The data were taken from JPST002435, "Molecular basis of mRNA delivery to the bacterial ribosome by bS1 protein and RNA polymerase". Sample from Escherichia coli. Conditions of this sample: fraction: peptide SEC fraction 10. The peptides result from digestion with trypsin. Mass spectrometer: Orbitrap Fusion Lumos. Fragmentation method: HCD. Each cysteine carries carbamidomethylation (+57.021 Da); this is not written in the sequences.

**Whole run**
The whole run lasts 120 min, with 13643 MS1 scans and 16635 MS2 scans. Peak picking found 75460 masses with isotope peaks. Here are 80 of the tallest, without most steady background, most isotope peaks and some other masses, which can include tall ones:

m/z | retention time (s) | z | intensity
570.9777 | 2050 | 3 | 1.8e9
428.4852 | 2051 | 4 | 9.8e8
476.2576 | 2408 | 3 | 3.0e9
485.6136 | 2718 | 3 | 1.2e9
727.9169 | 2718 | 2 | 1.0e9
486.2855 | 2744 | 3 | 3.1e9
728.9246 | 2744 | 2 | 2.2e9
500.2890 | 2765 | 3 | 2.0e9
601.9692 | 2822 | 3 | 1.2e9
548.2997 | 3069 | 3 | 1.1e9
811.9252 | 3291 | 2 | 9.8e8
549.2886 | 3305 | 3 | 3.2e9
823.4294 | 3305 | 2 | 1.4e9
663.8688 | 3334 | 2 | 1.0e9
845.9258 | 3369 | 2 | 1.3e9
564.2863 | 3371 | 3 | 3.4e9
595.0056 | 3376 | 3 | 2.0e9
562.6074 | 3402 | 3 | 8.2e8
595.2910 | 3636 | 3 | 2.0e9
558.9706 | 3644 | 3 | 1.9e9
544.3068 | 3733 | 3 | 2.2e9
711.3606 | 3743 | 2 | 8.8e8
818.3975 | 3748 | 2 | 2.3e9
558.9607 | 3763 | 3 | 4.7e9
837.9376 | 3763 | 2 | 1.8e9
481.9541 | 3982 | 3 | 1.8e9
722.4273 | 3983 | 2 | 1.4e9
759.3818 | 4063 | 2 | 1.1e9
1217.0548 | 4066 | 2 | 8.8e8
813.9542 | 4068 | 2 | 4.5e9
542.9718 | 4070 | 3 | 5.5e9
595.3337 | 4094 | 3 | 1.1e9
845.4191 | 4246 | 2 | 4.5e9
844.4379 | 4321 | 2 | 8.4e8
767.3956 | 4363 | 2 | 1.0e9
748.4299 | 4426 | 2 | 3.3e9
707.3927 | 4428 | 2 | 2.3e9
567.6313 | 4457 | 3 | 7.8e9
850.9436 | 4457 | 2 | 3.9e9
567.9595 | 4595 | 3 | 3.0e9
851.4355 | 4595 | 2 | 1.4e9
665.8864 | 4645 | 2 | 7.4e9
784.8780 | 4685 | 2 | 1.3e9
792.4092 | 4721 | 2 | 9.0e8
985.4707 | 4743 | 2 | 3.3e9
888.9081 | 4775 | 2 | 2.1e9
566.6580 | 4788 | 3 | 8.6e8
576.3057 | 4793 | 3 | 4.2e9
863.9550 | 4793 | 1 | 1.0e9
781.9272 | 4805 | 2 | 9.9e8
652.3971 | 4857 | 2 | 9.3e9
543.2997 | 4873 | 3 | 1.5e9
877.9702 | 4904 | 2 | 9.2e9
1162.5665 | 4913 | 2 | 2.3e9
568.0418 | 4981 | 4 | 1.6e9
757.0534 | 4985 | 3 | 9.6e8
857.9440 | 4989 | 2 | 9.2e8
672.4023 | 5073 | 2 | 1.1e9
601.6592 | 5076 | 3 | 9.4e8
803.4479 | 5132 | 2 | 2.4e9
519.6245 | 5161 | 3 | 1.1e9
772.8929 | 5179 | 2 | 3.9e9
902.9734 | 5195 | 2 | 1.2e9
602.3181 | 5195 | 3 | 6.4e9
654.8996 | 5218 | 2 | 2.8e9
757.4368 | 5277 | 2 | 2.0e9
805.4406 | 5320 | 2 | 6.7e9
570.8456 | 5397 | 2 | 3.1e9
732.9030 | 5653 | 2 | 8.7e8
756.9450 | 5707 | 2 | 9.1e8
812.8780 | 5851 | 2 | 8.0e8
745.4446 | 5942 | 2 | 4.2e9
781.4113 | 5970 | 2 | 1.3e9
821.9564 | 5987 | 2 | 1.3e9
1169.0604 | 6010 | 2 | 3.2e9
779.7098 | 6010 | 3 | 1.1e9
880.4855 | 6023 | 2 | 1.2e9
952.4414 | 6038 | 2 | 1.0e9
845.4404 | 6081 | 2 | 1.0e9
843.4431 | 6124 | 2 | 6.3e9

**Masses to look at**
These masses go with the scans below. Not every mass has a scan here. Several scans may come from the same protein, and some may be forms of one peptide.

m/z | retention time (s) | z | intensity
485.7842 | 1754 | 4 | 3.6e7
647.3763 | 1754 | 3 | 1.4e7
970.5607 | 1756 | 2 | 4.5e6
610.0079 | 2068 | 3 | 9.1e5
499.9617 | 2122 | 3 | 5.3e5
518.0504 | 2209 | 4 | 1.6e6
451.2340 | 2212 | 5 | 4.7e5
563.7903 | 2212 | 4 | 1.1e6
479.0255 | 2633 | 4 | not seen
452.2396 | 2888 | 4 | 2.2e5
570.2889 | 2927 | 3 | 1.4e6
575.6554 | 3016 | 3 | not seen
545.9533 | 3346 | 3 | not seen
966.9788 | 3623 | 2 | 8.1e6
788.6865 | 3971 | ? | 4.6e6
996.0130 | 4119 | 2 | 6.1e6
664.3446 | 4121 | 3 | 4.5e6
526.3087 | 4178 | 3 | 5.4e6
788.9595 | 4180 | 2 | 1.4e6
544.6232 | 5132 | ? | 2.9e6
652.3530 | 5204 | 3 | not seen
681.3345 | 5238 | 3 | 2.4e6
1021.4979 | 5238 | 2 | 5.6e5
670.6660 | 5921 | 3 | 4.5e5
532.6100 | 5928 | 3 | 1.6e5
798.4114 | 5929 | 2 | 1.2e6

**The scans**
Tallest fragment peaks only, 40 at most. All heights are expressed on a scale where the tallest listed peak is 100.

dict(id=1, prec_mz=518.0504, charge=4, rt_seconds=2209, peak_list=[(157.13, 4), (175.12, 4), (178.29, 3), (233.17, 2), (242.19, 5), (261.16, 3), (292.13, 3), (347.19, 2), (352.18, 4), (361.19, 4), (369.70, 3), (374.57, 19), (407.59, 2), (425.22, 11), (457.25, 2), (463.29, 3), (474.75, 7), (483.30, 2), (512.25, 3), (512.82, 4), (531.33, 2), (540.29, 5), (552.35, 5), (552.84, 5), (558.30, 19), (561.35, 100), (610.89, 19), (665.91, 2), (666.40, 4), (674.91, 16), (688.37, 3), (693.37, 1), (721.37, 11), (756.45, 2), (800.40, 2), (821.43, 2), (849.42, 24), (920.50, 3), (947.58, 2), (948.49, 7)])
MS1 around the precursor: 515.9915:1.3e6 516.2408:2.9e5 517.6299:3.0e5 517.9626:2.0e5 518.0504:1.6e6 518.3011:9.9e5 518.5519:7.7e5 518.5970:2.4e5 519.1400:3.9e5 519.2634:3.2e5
Candidate peptides:
- RVGGSTYQVPVE[+14.0157]VRPVRR: 20%
- RVGGSTYQVPVEVR[+14.0157]PVRR: 10%
- RVGGSTYQVPVEVRPVR[+14.0157]R: 10%
- something unlisted: 60%
Fragments explained for the leading candidate: 175.12 is y(1), 292.13 is int. YQ, 352.18 is b(7)-H2O^2, 361.19 is b(7)^2, 374.57 is y(9)^3, 407.59 is y(10)^3, 425.22 is b(8)^2, 457.25 is b(5), 463.29 is y(7)^2, 474.75 is b(9)^2, 512.82 is y(8)^2, 540.29 is b(6)-H2O, 552.35 is y(9)-H2O^2, 552.84 is y(9)-NH3^2, 558.30 is b(6), 561.35 is y(9)^2, 610.89 is y(10)^2, 665.91 is y(11)-H2O^2, 666.40 is y(11)-NH3^2, 674.91 is y(11)^2, 693.37 is a(7), 721.37 is b(7), 756.45 is y(12)^2, 821.43 is a(8), 849.42 is b(8), 920.50 is a(9), 948.49 is b(9)

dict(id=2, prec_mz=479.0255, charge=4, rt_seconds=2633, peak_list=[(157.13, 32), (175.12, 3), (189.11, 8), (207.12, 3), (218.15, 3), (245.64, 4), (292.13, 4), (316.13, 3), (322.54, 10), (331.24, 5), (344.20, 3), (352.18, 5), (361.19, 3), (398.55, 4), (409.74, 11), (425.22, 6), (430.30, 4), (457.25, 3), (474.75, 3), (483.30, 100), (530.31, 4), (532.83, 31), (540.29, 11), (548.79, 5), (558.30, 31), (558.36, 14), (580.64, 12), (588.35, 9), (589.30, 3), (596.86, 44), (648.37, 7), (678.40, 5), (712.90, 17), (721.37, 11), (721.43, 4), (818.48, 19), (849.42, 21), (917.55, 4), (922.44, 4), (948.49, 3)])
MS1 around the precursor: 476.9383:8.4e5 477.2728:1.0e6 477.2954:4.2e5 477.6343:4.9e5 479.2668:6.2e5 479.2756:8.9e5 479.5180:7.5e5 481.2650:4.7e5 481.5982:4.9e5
Candidate peptides:
- RVGGSTYQVPVE[+14.0157]VRPVR: 25%
- RVGGSTYQVPVEVR[+14.0157]PVR: 15%
- something unlisted: 60%
Fragments explained for the leading candidate: 175.12 is y(1), 292.13 is int. YQ, 322.54 is y(8)^3, 352.18 is b(7)-H2O^2, 361.19 is b(7)^2, 425.22 is b(8)^2, 457.25 is b(5), 474.75 is b(9)^2, 483.30 is y(8)^2, 530.31 is a(6), 532.83 is y(9)^2, 540.29 is b(6)-H2O, 558.30 is b(6), 588.35 is y(10)-NH3^2, 596.86 is y(10)^2, 678.40 is y(11)^2, 721.37 is b(7), 849.42 is b(8), 948.49 is b(9)

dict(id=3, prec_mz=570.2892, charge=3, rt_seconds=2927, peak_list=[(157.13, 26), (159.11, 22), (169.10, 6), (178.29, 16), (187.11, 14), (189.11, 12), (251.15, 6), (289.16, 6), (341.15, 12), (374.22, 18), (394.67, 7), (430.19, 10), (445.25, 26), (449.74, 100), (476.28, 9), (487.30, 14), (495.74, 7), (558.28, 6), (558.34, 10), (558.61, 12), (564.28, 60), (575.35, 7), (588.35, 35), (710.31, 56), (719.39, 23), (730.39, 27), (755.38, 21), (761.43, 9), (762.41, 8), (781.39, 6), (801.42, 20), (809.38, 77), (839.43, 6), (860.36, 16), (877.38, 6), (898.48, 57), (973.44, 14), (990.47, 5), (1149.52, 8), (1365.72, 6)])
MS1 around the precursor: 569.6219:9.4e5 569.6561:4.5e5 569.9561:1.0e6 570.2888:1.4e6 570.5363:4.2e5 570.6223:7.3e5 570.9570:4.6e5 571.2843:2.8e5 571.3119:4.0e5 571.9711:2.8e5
Candidate peptides:
- QAPQHEDALMTLAQR: 90%
Peaks accounted for: 374.22 is y(3), 394.67 is b(7)-H2O^2, 430.19 is b(8)-H2O^2, 487.30 is y(4), 495.74 is b(9)^2, 564.28 is p-H2O^3, 588.35 is y(5), 719.39 is y(6), 755.38 is y(13)^2, 860.36 is b(8)-NH3, 877.38 is b(8), 973.44 is b(9)-NH3, 990.47 is b(9)
Likely co-fragmented peptide: HLGADTDVPAGDIGVGGR (3+, m/z 569.62): 251.15 is b(2), 289.16 is y(3), 445.25 is y(5), 558.34 is y(6), 710.31 is b(7), 730.39 is y(8), 801.42 is y(9), 809.38 is b(8), 898.48 is y(10), 1149.52 is b(12)

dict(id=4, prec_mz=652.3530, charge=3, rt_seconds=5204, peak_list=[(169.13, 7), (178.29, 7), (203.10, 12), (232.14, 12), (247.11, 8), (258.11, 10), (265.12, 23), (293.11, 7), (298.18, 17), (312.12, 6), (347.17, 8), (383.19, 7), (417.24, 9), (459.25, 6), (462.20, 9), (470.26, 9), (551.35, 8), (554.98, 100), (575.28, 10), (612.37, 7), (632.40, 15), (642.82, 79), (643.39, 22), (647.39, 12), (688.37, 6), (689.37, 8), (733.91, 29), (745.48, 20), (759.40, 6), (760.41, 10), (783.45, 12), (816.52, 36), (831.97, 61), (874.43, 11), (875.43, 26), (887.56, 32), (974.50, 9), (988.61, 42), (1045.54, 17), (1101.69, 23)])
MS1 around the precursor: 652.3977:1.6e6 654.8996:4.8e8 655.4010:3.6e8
Candidate peptides:
- EYPVDQLINHVYLPVR: 90%
Peaks accounted for: 265.12 is a(2), 293.11 is b(2), 554.98 is y(14)^3, 612.37 is y(10)^2, 647.39 is y(5), 733.91 is y(12)^2, 783.45 is y(13)^2, 831.97 is y(14)^2

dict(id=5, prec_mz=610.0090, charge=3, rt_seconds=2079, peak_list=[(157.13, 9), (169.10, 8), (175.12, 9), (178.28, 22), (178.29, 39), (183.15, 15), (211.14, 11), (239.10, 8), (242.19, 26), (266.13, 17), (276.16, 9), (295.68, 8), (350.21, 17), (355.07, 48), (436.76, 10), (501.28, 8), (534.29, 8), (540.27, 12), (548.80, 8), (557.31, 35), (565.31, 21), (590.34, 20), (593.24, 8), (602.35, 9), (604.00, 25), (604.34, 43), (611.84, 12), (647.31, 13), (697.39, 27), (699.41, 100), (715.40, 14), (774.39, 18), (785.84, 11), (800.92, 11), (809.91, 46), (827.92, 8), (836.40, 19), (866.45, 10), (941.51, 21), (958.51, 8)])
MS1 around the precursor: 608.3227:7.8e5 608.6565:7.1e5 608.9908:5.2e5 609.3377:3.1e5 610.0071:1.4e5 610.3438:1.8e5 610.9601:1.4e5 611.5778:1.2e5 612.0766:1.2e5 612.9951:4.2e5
Candidate peptides:
- HQKPVP[+15.9949]ALNQPGGIVEK: 35%
- something unlisted: 65%
Peaks accounted for: 266.13 is b(2), 276.16 is y(2), 295.68 is b(5)^2, 350.21 is y(7)^2, 501.28 is b(9)^2, 565.31 is b(10)^2, 590.34 is b(5), 602.35 is y(6), 604.00 is p-H2O^3, 604.34 is p-NH3^3, 699.41 is y(7), 941.51 is y(9)

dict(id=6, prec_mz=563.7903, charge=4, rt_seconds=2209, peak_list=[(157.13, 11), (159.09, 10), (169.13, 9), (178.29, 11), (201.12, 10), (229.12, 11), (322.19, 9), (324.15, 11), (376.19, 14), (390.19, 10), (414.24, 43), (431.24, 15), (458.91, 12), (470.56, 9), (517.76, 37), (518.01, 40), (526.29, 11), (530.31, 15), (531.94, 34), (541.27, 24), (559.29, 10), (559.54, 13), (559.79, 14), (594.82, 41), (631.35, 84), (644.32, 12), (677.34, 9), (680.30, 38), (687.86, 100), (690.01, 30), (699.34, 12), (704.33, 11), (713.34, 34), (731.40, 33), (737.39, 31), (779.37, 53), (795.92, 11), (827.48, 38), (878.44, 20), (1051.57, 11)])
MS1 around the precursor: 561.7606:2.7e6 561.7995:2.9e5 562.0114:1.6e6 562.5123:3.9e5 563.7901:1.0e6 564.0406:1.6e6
Candidate peptides:
- ALHDENVVWHSHPVTVQQR: 99%
Peaks accounted for: 157.13 is a(2), 159.09 is imm(W), 201.12 is int. VT, 322.19 is b(3), 324.15 is int. WH, 390.19 is b(7)^2, 414.24 is y(7)^2, 431.24 is y(3), 458.91 is y(11)^3, 517.76 is y(17)^4, 518.01 is y(17)^4 13C, 526.29 is y(9)^2, 530.31 is y(4), 541.27 is b(14)^3, 559.29 is p-H2O^4, 559.54 is p-NH3^4, 559.79 is p-NH3^4 13C, 594.82 is y(10)^2, 631.35 is y(5), 644.32 is y(16)^3, 680.30 is b(6), 687.86 is y(11)^2, 690.01 is y(17)^3, 704.33 is b(12)-H2O^2, 713.34 is b(12)^2, 737.39 is y(12)^2, 779.37 is b(7), 827.48 is y(7), 878.44 is b(8), 1051.57 is y(9)

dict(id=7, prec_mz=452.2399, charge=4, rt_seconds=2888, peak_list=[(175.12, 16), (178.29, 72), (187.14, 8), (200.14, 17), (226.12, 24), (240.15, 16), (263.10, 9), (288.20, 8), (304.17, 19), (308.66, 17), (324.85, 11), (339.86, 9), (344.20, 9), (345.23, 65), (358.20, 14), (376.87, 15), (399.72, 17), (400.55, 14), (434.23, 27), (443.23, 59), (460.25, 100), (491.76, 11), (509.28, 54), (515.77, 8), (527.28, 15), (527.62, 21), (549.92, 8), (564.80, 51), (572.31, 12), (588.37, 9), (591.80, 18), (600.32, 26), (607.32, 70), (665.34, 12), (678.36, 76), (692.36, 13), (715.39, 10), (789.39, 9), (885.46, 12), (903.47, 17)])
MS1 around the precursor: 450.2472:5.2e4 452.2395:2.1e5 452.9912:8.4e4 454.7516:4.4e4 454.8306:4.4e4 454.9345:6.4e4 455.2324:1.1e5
Candidate peptides:
- HLVHEVTSPQAFDGLR: 99%
Peaks accounted for: 175.12 is y(1), 226.12 is int. PQ, 263.10 is int. FD, 288.20 is y(2), 304.17 is y(5)^2, 308.66 is b(5)^2, 345.23 is y(3), 358.20 is b(6)^2, 376.87 is b(10)^3, 399.72 is b(7)-H2O^2, 400.55 is b(11)^3, 443.23 is b(8)-H2O^2, 460.25 is y(4), 491.76 is b(9)-H2O^2, 564.80 is b(10)^2, 591.80 is b(11)-NH3^2, 600.32 is b(11)^2, 607.32 is y(5), 678.36 is y(6), 715.39 is b(6), 789.39 is y(7)-NH3, 885.46 is b(8)-H2O, 903.47 is b(8)

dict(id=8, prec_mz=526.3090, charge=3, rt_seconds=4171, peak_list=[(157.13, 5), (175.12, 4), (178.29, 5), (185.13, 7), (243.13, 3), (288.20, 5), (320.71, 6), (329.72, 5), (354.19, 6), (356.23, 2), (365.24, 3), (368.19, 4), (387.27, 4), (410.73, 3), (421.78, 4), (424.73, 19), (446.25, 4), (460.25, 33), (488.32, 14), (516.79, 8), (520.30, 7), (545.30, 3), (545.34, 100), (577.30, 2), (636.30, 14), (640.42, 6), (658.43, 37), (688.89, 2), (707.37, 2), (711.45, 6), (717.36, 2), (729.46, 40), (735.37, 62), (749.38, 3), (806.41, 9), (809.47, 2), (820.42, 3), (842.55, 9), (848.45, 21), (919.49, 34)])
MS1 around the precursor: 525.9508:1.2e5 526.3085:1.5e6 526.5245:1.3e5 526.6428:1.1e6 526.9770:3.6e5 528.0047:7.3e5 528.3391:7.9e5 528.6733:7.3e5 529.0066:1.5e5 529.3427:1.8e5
Candidate peptides:
- TGKYDAVIALGTVIR: 99%
Peaks accounted for: 157.13 is int. IA-CO, 175.12 is y(1), 185.13 is int. IA, 288.20 is y(2), 320.71 is y(6)-H2O^2, 329.72 is y(6)^2, 356.23 is y(7)-H2O^2, 365.24 is y(7)^2, 368.19 is b(7)^2, 387.27 is y(3), 421.78 is y(8)^2, 424.73 is b(8)^2, 460.25 is b(9)^2, 488.32 is y(4), 516.79 is b(10)^2, 520.30 is p-H2O^3, 545.30 is b(11)^2, 545.34 is y(5), 636.30 is b(6), 640.42 is y(6)-H2O, 658.43 is y(6), 707.37 is a(7), 711.45 is y(7)-H2O, 717.36 is b(7)-H2O, 729.46 is y(7), 735.37 is b(7), 842.55 is y(8), 848.45 is b(8), 919.49 is b(9)

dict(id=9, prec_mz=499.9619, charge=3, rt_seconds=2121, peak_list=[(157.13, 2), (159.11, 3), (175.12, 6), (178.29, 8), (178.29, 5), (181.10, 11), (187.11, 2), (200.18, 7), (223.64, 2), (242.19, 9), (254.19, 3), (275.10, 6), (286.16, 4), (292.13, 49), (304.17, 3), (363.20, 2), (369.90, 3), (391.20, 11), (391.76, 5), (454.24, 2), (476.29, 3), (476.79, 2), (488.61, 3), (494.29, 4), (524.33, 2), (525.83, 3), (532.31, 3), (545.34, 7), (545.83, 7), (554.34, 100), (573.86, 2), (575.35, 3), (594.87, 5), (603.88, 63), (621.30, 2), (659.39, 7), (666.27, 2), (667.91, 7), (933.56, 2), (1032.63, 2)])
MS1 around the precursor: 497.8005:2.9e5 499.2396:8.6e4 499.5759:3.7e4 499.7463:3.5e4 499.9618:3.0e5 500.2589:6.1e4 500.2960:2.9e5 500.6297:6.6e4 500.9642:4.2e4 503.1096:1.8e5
Candidate peptides:
- YQVPVEVRPVRR: 90%
Peaks accounted for: 175.12 is y(1), 275.10 is b(2)-NH3, 292.13 is b(2), 363.20 is a(3), 369.90 is y(9)^3, 391.20 is b(3), 391.76 is y(6)^2, 494.29 is p-NH3^3, 545.34 is y(9)-H2O^2, 545.83 is y(9)-NH3^2, 554.34 is y(9)^2, 594.87 is y(10)-H2O^2, 603.88 is y(10)^2, 659.39 is y(11)-NH3^2, 667.91 is y(11)^2

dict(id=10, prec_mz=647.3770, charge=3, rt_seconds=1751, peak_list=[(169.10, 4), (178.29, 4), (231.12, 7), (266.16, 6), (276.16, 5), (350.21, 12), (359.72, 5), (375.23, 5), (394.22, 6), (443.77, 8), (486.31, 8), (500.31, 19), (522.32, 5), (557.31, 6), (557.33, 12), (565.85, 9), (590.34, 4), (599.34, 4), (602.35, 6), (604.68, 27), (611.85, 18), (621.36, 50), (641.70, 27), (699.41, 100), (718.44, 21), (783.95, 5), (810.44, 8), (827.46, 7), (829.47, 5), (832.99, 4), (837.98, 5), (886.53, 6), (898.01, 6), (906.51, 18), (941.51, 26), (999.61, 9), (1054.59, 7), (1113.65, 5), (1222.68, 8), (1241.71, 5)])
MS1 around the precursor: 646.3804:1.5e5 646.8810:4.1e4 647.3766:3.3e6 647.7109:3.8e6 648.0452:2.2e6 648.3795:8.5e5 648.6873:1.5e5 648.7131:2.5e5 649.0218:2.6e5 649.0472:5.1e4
Candidate peptides:
- KHQKPVPALNQPGGIVEK: 99%
Peaks accounted for: 169.10 is int. PA, 266.16 is b(2), 276.16 is y(2), 350.21 is y(7)^2, 359.72 is b(6)^2, 375.23 is y(3), 394.22 is b(3), 443.77 is b(8)^2, 500.31 is b(9)^2, 522.32 is b(4), 557.33 is b(10)^2, 602.35 is y(6), 604.68 is y(17)^3, 611.85 is y(12)^2, 621.36 is b(11)^2, 641.70 is p-NH3^3, 699.41 is y(7), 718.44 is b(6), 810.44 is y(8)-NH3, 827.46 is y(8), 829.47 is y(16)-NH3^2, 832.99 is b(16)^2, 837.98 is y(16)^2, 886.53 is b(8), 898.01 is y(17)-NH3^2, 906.51 is y(17)^2, 941.51 is y(9), 999.61 is b(9), 1054.59 is y(10), 1113.65 is b(10), 1222.68 is y(12), 1241.71 is b(11)

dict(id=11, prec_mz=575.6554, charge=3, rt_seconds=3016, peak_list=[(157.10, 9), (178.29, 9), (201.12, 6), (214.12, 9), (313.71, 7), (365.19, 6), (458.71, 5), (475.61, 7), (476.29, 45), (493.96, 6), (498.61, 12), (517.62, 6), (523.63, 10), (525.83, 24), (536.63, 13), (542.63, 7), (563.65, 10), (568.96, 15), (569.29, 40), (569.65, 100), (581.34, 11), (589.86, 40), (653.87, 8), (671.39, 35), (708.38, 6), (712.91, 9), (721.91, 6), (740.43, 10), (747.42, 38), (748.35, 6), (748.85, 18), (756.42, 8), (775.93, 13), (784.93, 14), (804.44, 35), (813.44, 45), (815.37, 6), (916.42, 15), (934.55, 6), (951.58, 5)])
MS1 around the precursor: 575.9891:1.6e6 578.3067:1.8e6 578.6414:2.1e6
Candidate peptides:
- VGGST[-18.0106]YQVPVEVRPVR: 55%
- VGGS[-18.0106]TYQVPVEVRPVR: 35%
Fragments explained for the leading candidate: 157.10 is b(2), 214.12 is b(3), 313.71 is y(5)^2, 476.29 is y(8)^2, 523.63 is y(14)^3, 525.83 is y(9)^2, 542.63 is y(15)^3, 569.65 is p-H2O^3, 581.34 is y(10)-NH3^2, 589.86 is y(10)^2, 671.39 is y(11)^2, 712.91 is y(12)^2, 747.42 is y(13)-H2O^2, 756.42 is y(13)^2, 775.93 is b(15)^2, 784.93 is y(14)^2, 804.44 is y(15)-H2O^2, 813.44 is y(15)^2, 934.55 is y(8)-NH3, 951.58 is y(8)

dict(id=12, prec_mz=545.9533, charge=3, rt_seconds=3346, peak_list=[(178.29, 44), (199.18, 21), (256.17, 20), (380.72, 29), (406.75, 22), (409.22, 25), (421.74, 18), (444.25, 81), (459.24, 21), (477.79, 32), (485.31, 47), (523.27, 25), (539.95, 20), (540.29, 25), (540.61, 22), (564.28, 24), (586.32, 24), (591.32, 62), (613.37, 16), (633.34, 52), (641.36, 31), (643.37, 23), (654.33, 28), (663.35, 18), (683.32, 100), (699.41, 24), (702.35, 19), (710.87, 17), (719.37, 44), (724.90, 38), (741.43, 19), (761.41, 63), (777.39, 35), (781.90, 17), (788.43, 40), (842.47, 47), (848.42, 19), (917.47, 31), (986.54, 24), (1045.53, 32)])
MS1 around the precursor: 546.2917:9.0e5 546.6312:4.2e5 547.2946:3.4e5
Candidate peptides:
- LLREEFEQFPAEK: 90%
Peaks accounted for: 199.18 is a(2), 444.25 is y(4), 459.24 is b(7)^2, 523.27 is b(8)^2, 539.95 is p-H2O^3, 540.29 is p-H2O^3 13C, 591.32 is y(5), 613.37 is a(5), 641.36 is b(5), 702.35 is y(6)-NH3, 719.37 is y(6), 788.43 is b(6), 848.42 is y(7), 917.47 is b(7), 1045.53 is b(8)
Likely co-fragmented peptide: HPSEIVNVGDEITVK (3+, m/z 546.29): 564.28 is b(5), 663.35 is b(6), 761.41 is y(7), 777.39 is b(7)

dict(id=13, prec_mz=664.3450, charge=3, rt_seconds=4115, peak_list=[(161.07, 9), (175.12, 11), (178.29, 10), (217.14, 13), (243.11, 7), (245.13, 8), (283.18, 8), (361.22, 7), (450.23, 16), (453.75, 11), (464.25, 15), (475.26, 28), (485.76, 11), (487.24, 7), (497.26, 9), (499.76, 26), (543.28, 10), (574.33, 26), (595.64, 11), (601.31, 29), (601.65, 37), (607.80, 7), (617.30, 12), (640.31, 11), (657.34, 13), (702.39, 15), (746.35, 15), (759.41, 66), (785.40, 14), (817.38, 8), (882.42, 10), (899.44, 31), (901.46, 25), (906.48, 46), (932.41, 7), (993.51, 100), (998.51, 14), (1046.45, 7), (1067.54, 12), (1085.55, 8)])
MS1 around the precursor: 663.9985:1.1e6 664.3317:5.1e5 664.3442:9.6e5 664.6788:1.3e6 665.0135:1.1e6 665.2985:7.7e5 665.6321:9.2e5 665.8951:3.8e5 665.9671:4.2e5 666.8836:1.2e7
Candidate peptides:
- MLNQGLQNVSFGQVNSVR: 99%
Peaks accounted for: 175.12 is y(1), 217.14 is a(2), 243.11 is int. NQ, 245.13 is b(2), 361.22 is y(3), 453.75 is y(8)^2, 475.26 is y(4), 487.24 is b(4), 497.26 is y(9)^2, 574.33 is y(5), 640.31 is b(6)-NH3, 657.34 is b(6), 702.39 is y(6), 759.41 is y(7), 785.40 is b(7), 882.42 is b(8)-NH3, 899.44 is b(8), 906.48 is y(8), 993.51 is y(9), 998.51 is b(9), 1067.54 is b(10)-H2O, 1085.55 is b(10)

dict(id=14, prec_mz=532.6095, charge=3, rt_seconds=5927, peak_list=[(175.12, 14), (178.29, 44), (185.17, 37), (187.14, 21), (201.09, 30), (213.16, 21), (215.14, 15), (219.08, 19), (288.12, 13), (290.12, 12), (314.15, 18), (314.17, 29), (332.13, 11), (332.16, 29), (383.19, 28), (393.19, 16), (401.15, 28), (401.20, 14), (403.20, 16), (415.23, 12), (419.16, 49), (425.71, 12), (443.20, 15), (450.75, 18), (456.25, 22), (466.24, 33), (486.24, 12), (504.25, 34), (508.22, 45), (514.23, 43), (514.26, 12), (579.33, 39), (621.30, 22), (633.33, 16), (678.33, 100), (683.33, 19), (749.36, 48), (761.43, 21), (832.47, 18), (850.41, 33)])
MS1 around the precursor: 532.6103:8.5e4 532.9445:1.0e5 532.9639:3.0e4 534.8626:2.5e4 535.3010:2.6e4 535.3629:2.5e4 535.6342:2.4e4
Candidate peptides:
- LVDFSALTAGLDMSR: 99%
Peaks accounted for: 175.12 is y(1), 185.17 is a(2), 213.16 is b(2), 393.19 is y(3), 425.71 is y(8)^2, 508.22 is y(4), 621.30 is y(5), 633.33 is b(6), 678.33 is y(6), 683.33 is y(13)-H2O^2, 749.36 is y(7), 850.41 is y(8)

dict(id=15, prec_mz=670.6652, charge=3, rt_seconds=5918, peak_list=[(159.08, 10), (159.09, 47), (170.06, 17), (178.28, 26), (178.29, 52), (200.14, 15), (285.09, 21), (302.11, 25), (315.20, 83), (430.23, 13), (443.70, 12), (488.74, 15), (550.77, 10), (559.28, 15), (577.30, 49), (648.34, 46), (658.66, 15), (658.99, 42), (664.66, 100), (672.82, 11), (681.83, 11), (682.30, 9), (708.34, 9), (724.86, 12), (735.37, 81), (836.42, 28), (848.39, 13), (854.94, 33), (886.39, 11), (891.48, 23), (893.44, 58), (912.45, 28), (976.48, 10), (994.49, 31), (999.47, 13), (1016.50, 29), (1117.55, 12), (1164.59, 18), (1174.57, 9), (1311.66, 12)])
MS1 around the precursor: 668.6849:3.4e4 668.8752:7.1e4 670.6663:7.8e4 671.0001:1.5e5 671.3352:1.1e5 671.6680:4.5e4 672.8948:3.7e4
Candidate peptides:
- WDFLHFGLTGTSAFDPAK: 99%
Peaks accounted for: 159.08 is int. TG, 159.09 is imm(W), 200.14 is y(2)-H2O, 302.11 is b(2), 315.20 is y(3), 430.23 is y(4), 488.74 is y(10)-H2O^2, 559.28 is b(9)^2, 577.30 is y(5), 648.34 is y(6), 664.66 is p-H2O^3, 672.82 is b(12)-H2O^2, 681.83 is b(12)^2, 708.34 is b(13)-H2O^2, 724.86 is y(14)^2, 735.37 is y(7), 836.42 is y(8), 848.39 is b(15)^2, 854.94 is y(16)^2, 893.44 is y(9), 912.45 is y(17)^2, 976.48 is y(10)-H2O, 994.49 is y(10), 1016.50 is b(8), 1117.55 is b(9), 1164.59 is y(12), 1174.57 is b(10), 1311.66 is y(13)

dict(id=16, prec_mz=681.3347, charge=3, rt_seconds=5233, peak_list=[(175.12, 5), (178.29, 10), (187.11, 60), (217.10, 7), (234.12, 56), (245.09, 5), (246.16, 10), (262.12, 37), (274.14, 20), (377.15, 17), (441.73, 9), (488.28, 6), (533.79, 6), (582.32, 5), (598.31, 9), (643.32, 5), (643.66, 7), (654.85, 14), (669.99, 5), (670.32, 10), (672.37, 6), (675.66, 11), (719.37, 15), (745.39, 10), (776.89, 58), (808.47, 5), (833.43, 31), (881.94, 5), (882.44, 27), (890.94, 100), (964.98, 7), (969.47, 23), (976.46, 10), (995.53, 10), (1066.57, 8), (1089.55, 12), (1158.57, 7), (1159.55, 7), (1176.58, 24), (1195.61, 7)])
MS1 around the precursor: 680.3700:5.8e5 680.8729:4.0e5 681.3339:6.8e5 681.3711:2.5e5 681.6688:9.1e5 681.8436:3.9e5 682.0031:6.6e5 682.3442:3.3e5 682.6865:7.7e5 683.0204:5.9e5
Candidate peptides:
- NFDIDELEALHQELEAR: 99%
Peaks accounted for: 175.12 is y(1), 234.12 is a(2), 245.09 is b(2)-NH3, 246.16 is y(2), 262.12 is b(2), 377.15 is b(3), 441.73 is y(7)^2, 488.28 is y(4), 533.79 is y(9)^2, 598.31 is y(10)^2, 643.32 is y(16)^3, 643.66 is y(16)^3 13C, 654.85 is y(11)^2, 675.66 is p-NH3^3, 719.37 is y(12)^2, 745.39 is y(6), 776.89 is y(13)^2, 833.43 is y(14)^2, 881.94 is y(15)-H2O^2, 882.44 is y(7), 890.94 is y(15)^2, 995.53 is y(8), 1066.57 is y(9), 1195.61 is y(10)

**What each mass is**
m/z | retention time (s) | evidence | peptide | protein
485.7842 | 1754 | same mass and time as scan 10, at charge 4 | KHQKPVPALNQPGGIVEK | rplX
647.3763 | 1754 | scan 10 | KHQKPVPALNQPGGIVEK | rplX
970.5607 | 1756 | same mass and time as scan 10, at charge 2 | KHQKPVPALNQPGGIVEK | rplX
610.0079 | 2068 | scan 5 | HQKPVP[+15.9949]ALNQPGGIVEK (only a guess) | rplX, if the peptide is right
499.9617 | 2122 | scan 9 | YQVPVEVRPVRR | rpsG
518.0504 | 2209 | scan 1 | RVGGSTYQVPVE[+14.0157]VRPVRR (only a guess) | rpsG, if the peptide is right
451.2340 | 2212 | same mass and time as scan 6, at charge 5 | ALHDENVVWHSHPVTVQQR | cysC
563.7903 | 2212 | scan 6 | ALHDENVVWHSHPVTVQQR | cysC
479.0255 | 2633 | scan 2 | RVGGSTYQVPVE[+14.0157]VRPVR (only a guess) | rpsG, if the peptide is right
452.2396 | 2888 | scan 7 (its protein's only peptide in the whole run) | HLVHEVTSPQAFDGLR | leuC (rests on one peptide)
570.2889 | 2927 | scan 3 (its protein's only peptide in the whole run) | QAPQHEDALMTLAQR | otsB (rests on one peptide)
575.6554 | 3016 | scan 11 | VGGST[-18.0106]YQVPVEVRPVR (site uncertain) | rpsG
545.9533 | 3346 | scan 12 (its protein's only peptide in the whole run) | LLREEFEQFPAEK | yedJ (rests on one peptide)
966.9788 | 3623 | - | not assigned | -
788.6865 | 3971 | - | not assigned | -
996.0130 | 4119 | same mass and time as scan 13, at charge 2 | MLNQGLQNVSFGQVNSVR | mukB
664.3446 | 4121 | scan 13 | MLNQGLQNVSFGQVNSVR | mukB
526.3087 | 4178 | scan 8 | TGKYDAVIALGTVIR | ribH
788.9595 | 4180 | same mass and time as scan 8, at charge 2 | TGKYDAVIALGTVIR | ribH
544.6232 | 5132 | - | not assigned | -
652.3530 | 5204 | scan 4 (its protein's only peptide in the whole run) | EYPVDQLINHVYLPVR | bluR (rests on one peptide)
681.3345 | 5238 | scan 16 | NFDIDELEALHQELEAR | mukB
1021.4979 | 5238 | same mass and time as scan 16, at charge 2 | NFDIDELEALHQELEAR | mukB
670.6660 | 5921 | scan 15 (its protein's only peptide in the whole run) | WDFLHFGLTGTSAFDPAK | yfbM (rests on one peptide)
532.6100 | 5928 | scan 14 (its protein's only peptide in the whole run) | LVDFSALTAGLDMSR | pncB (rests on one peptide)
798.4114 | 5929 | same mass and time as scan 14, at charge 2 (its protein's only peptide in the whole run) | LVDFSALTAGLDMSR | pncB (rests on one peptide)

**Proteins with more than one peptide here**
- Scans 9 and 11: 2 peptides of Small ribosomal subunit protein uS7 (rpsG, P02359). These scans cover residues 80-96 of its 179 residues. Scans 1 and 2 may belong here too.
- Scans 13 and 16: 2 peptides of Chromosome partition protein MukB (mukB, Q8XDG0). These scans cover residues 549-565 and 1257-1274 of its 1486 residues.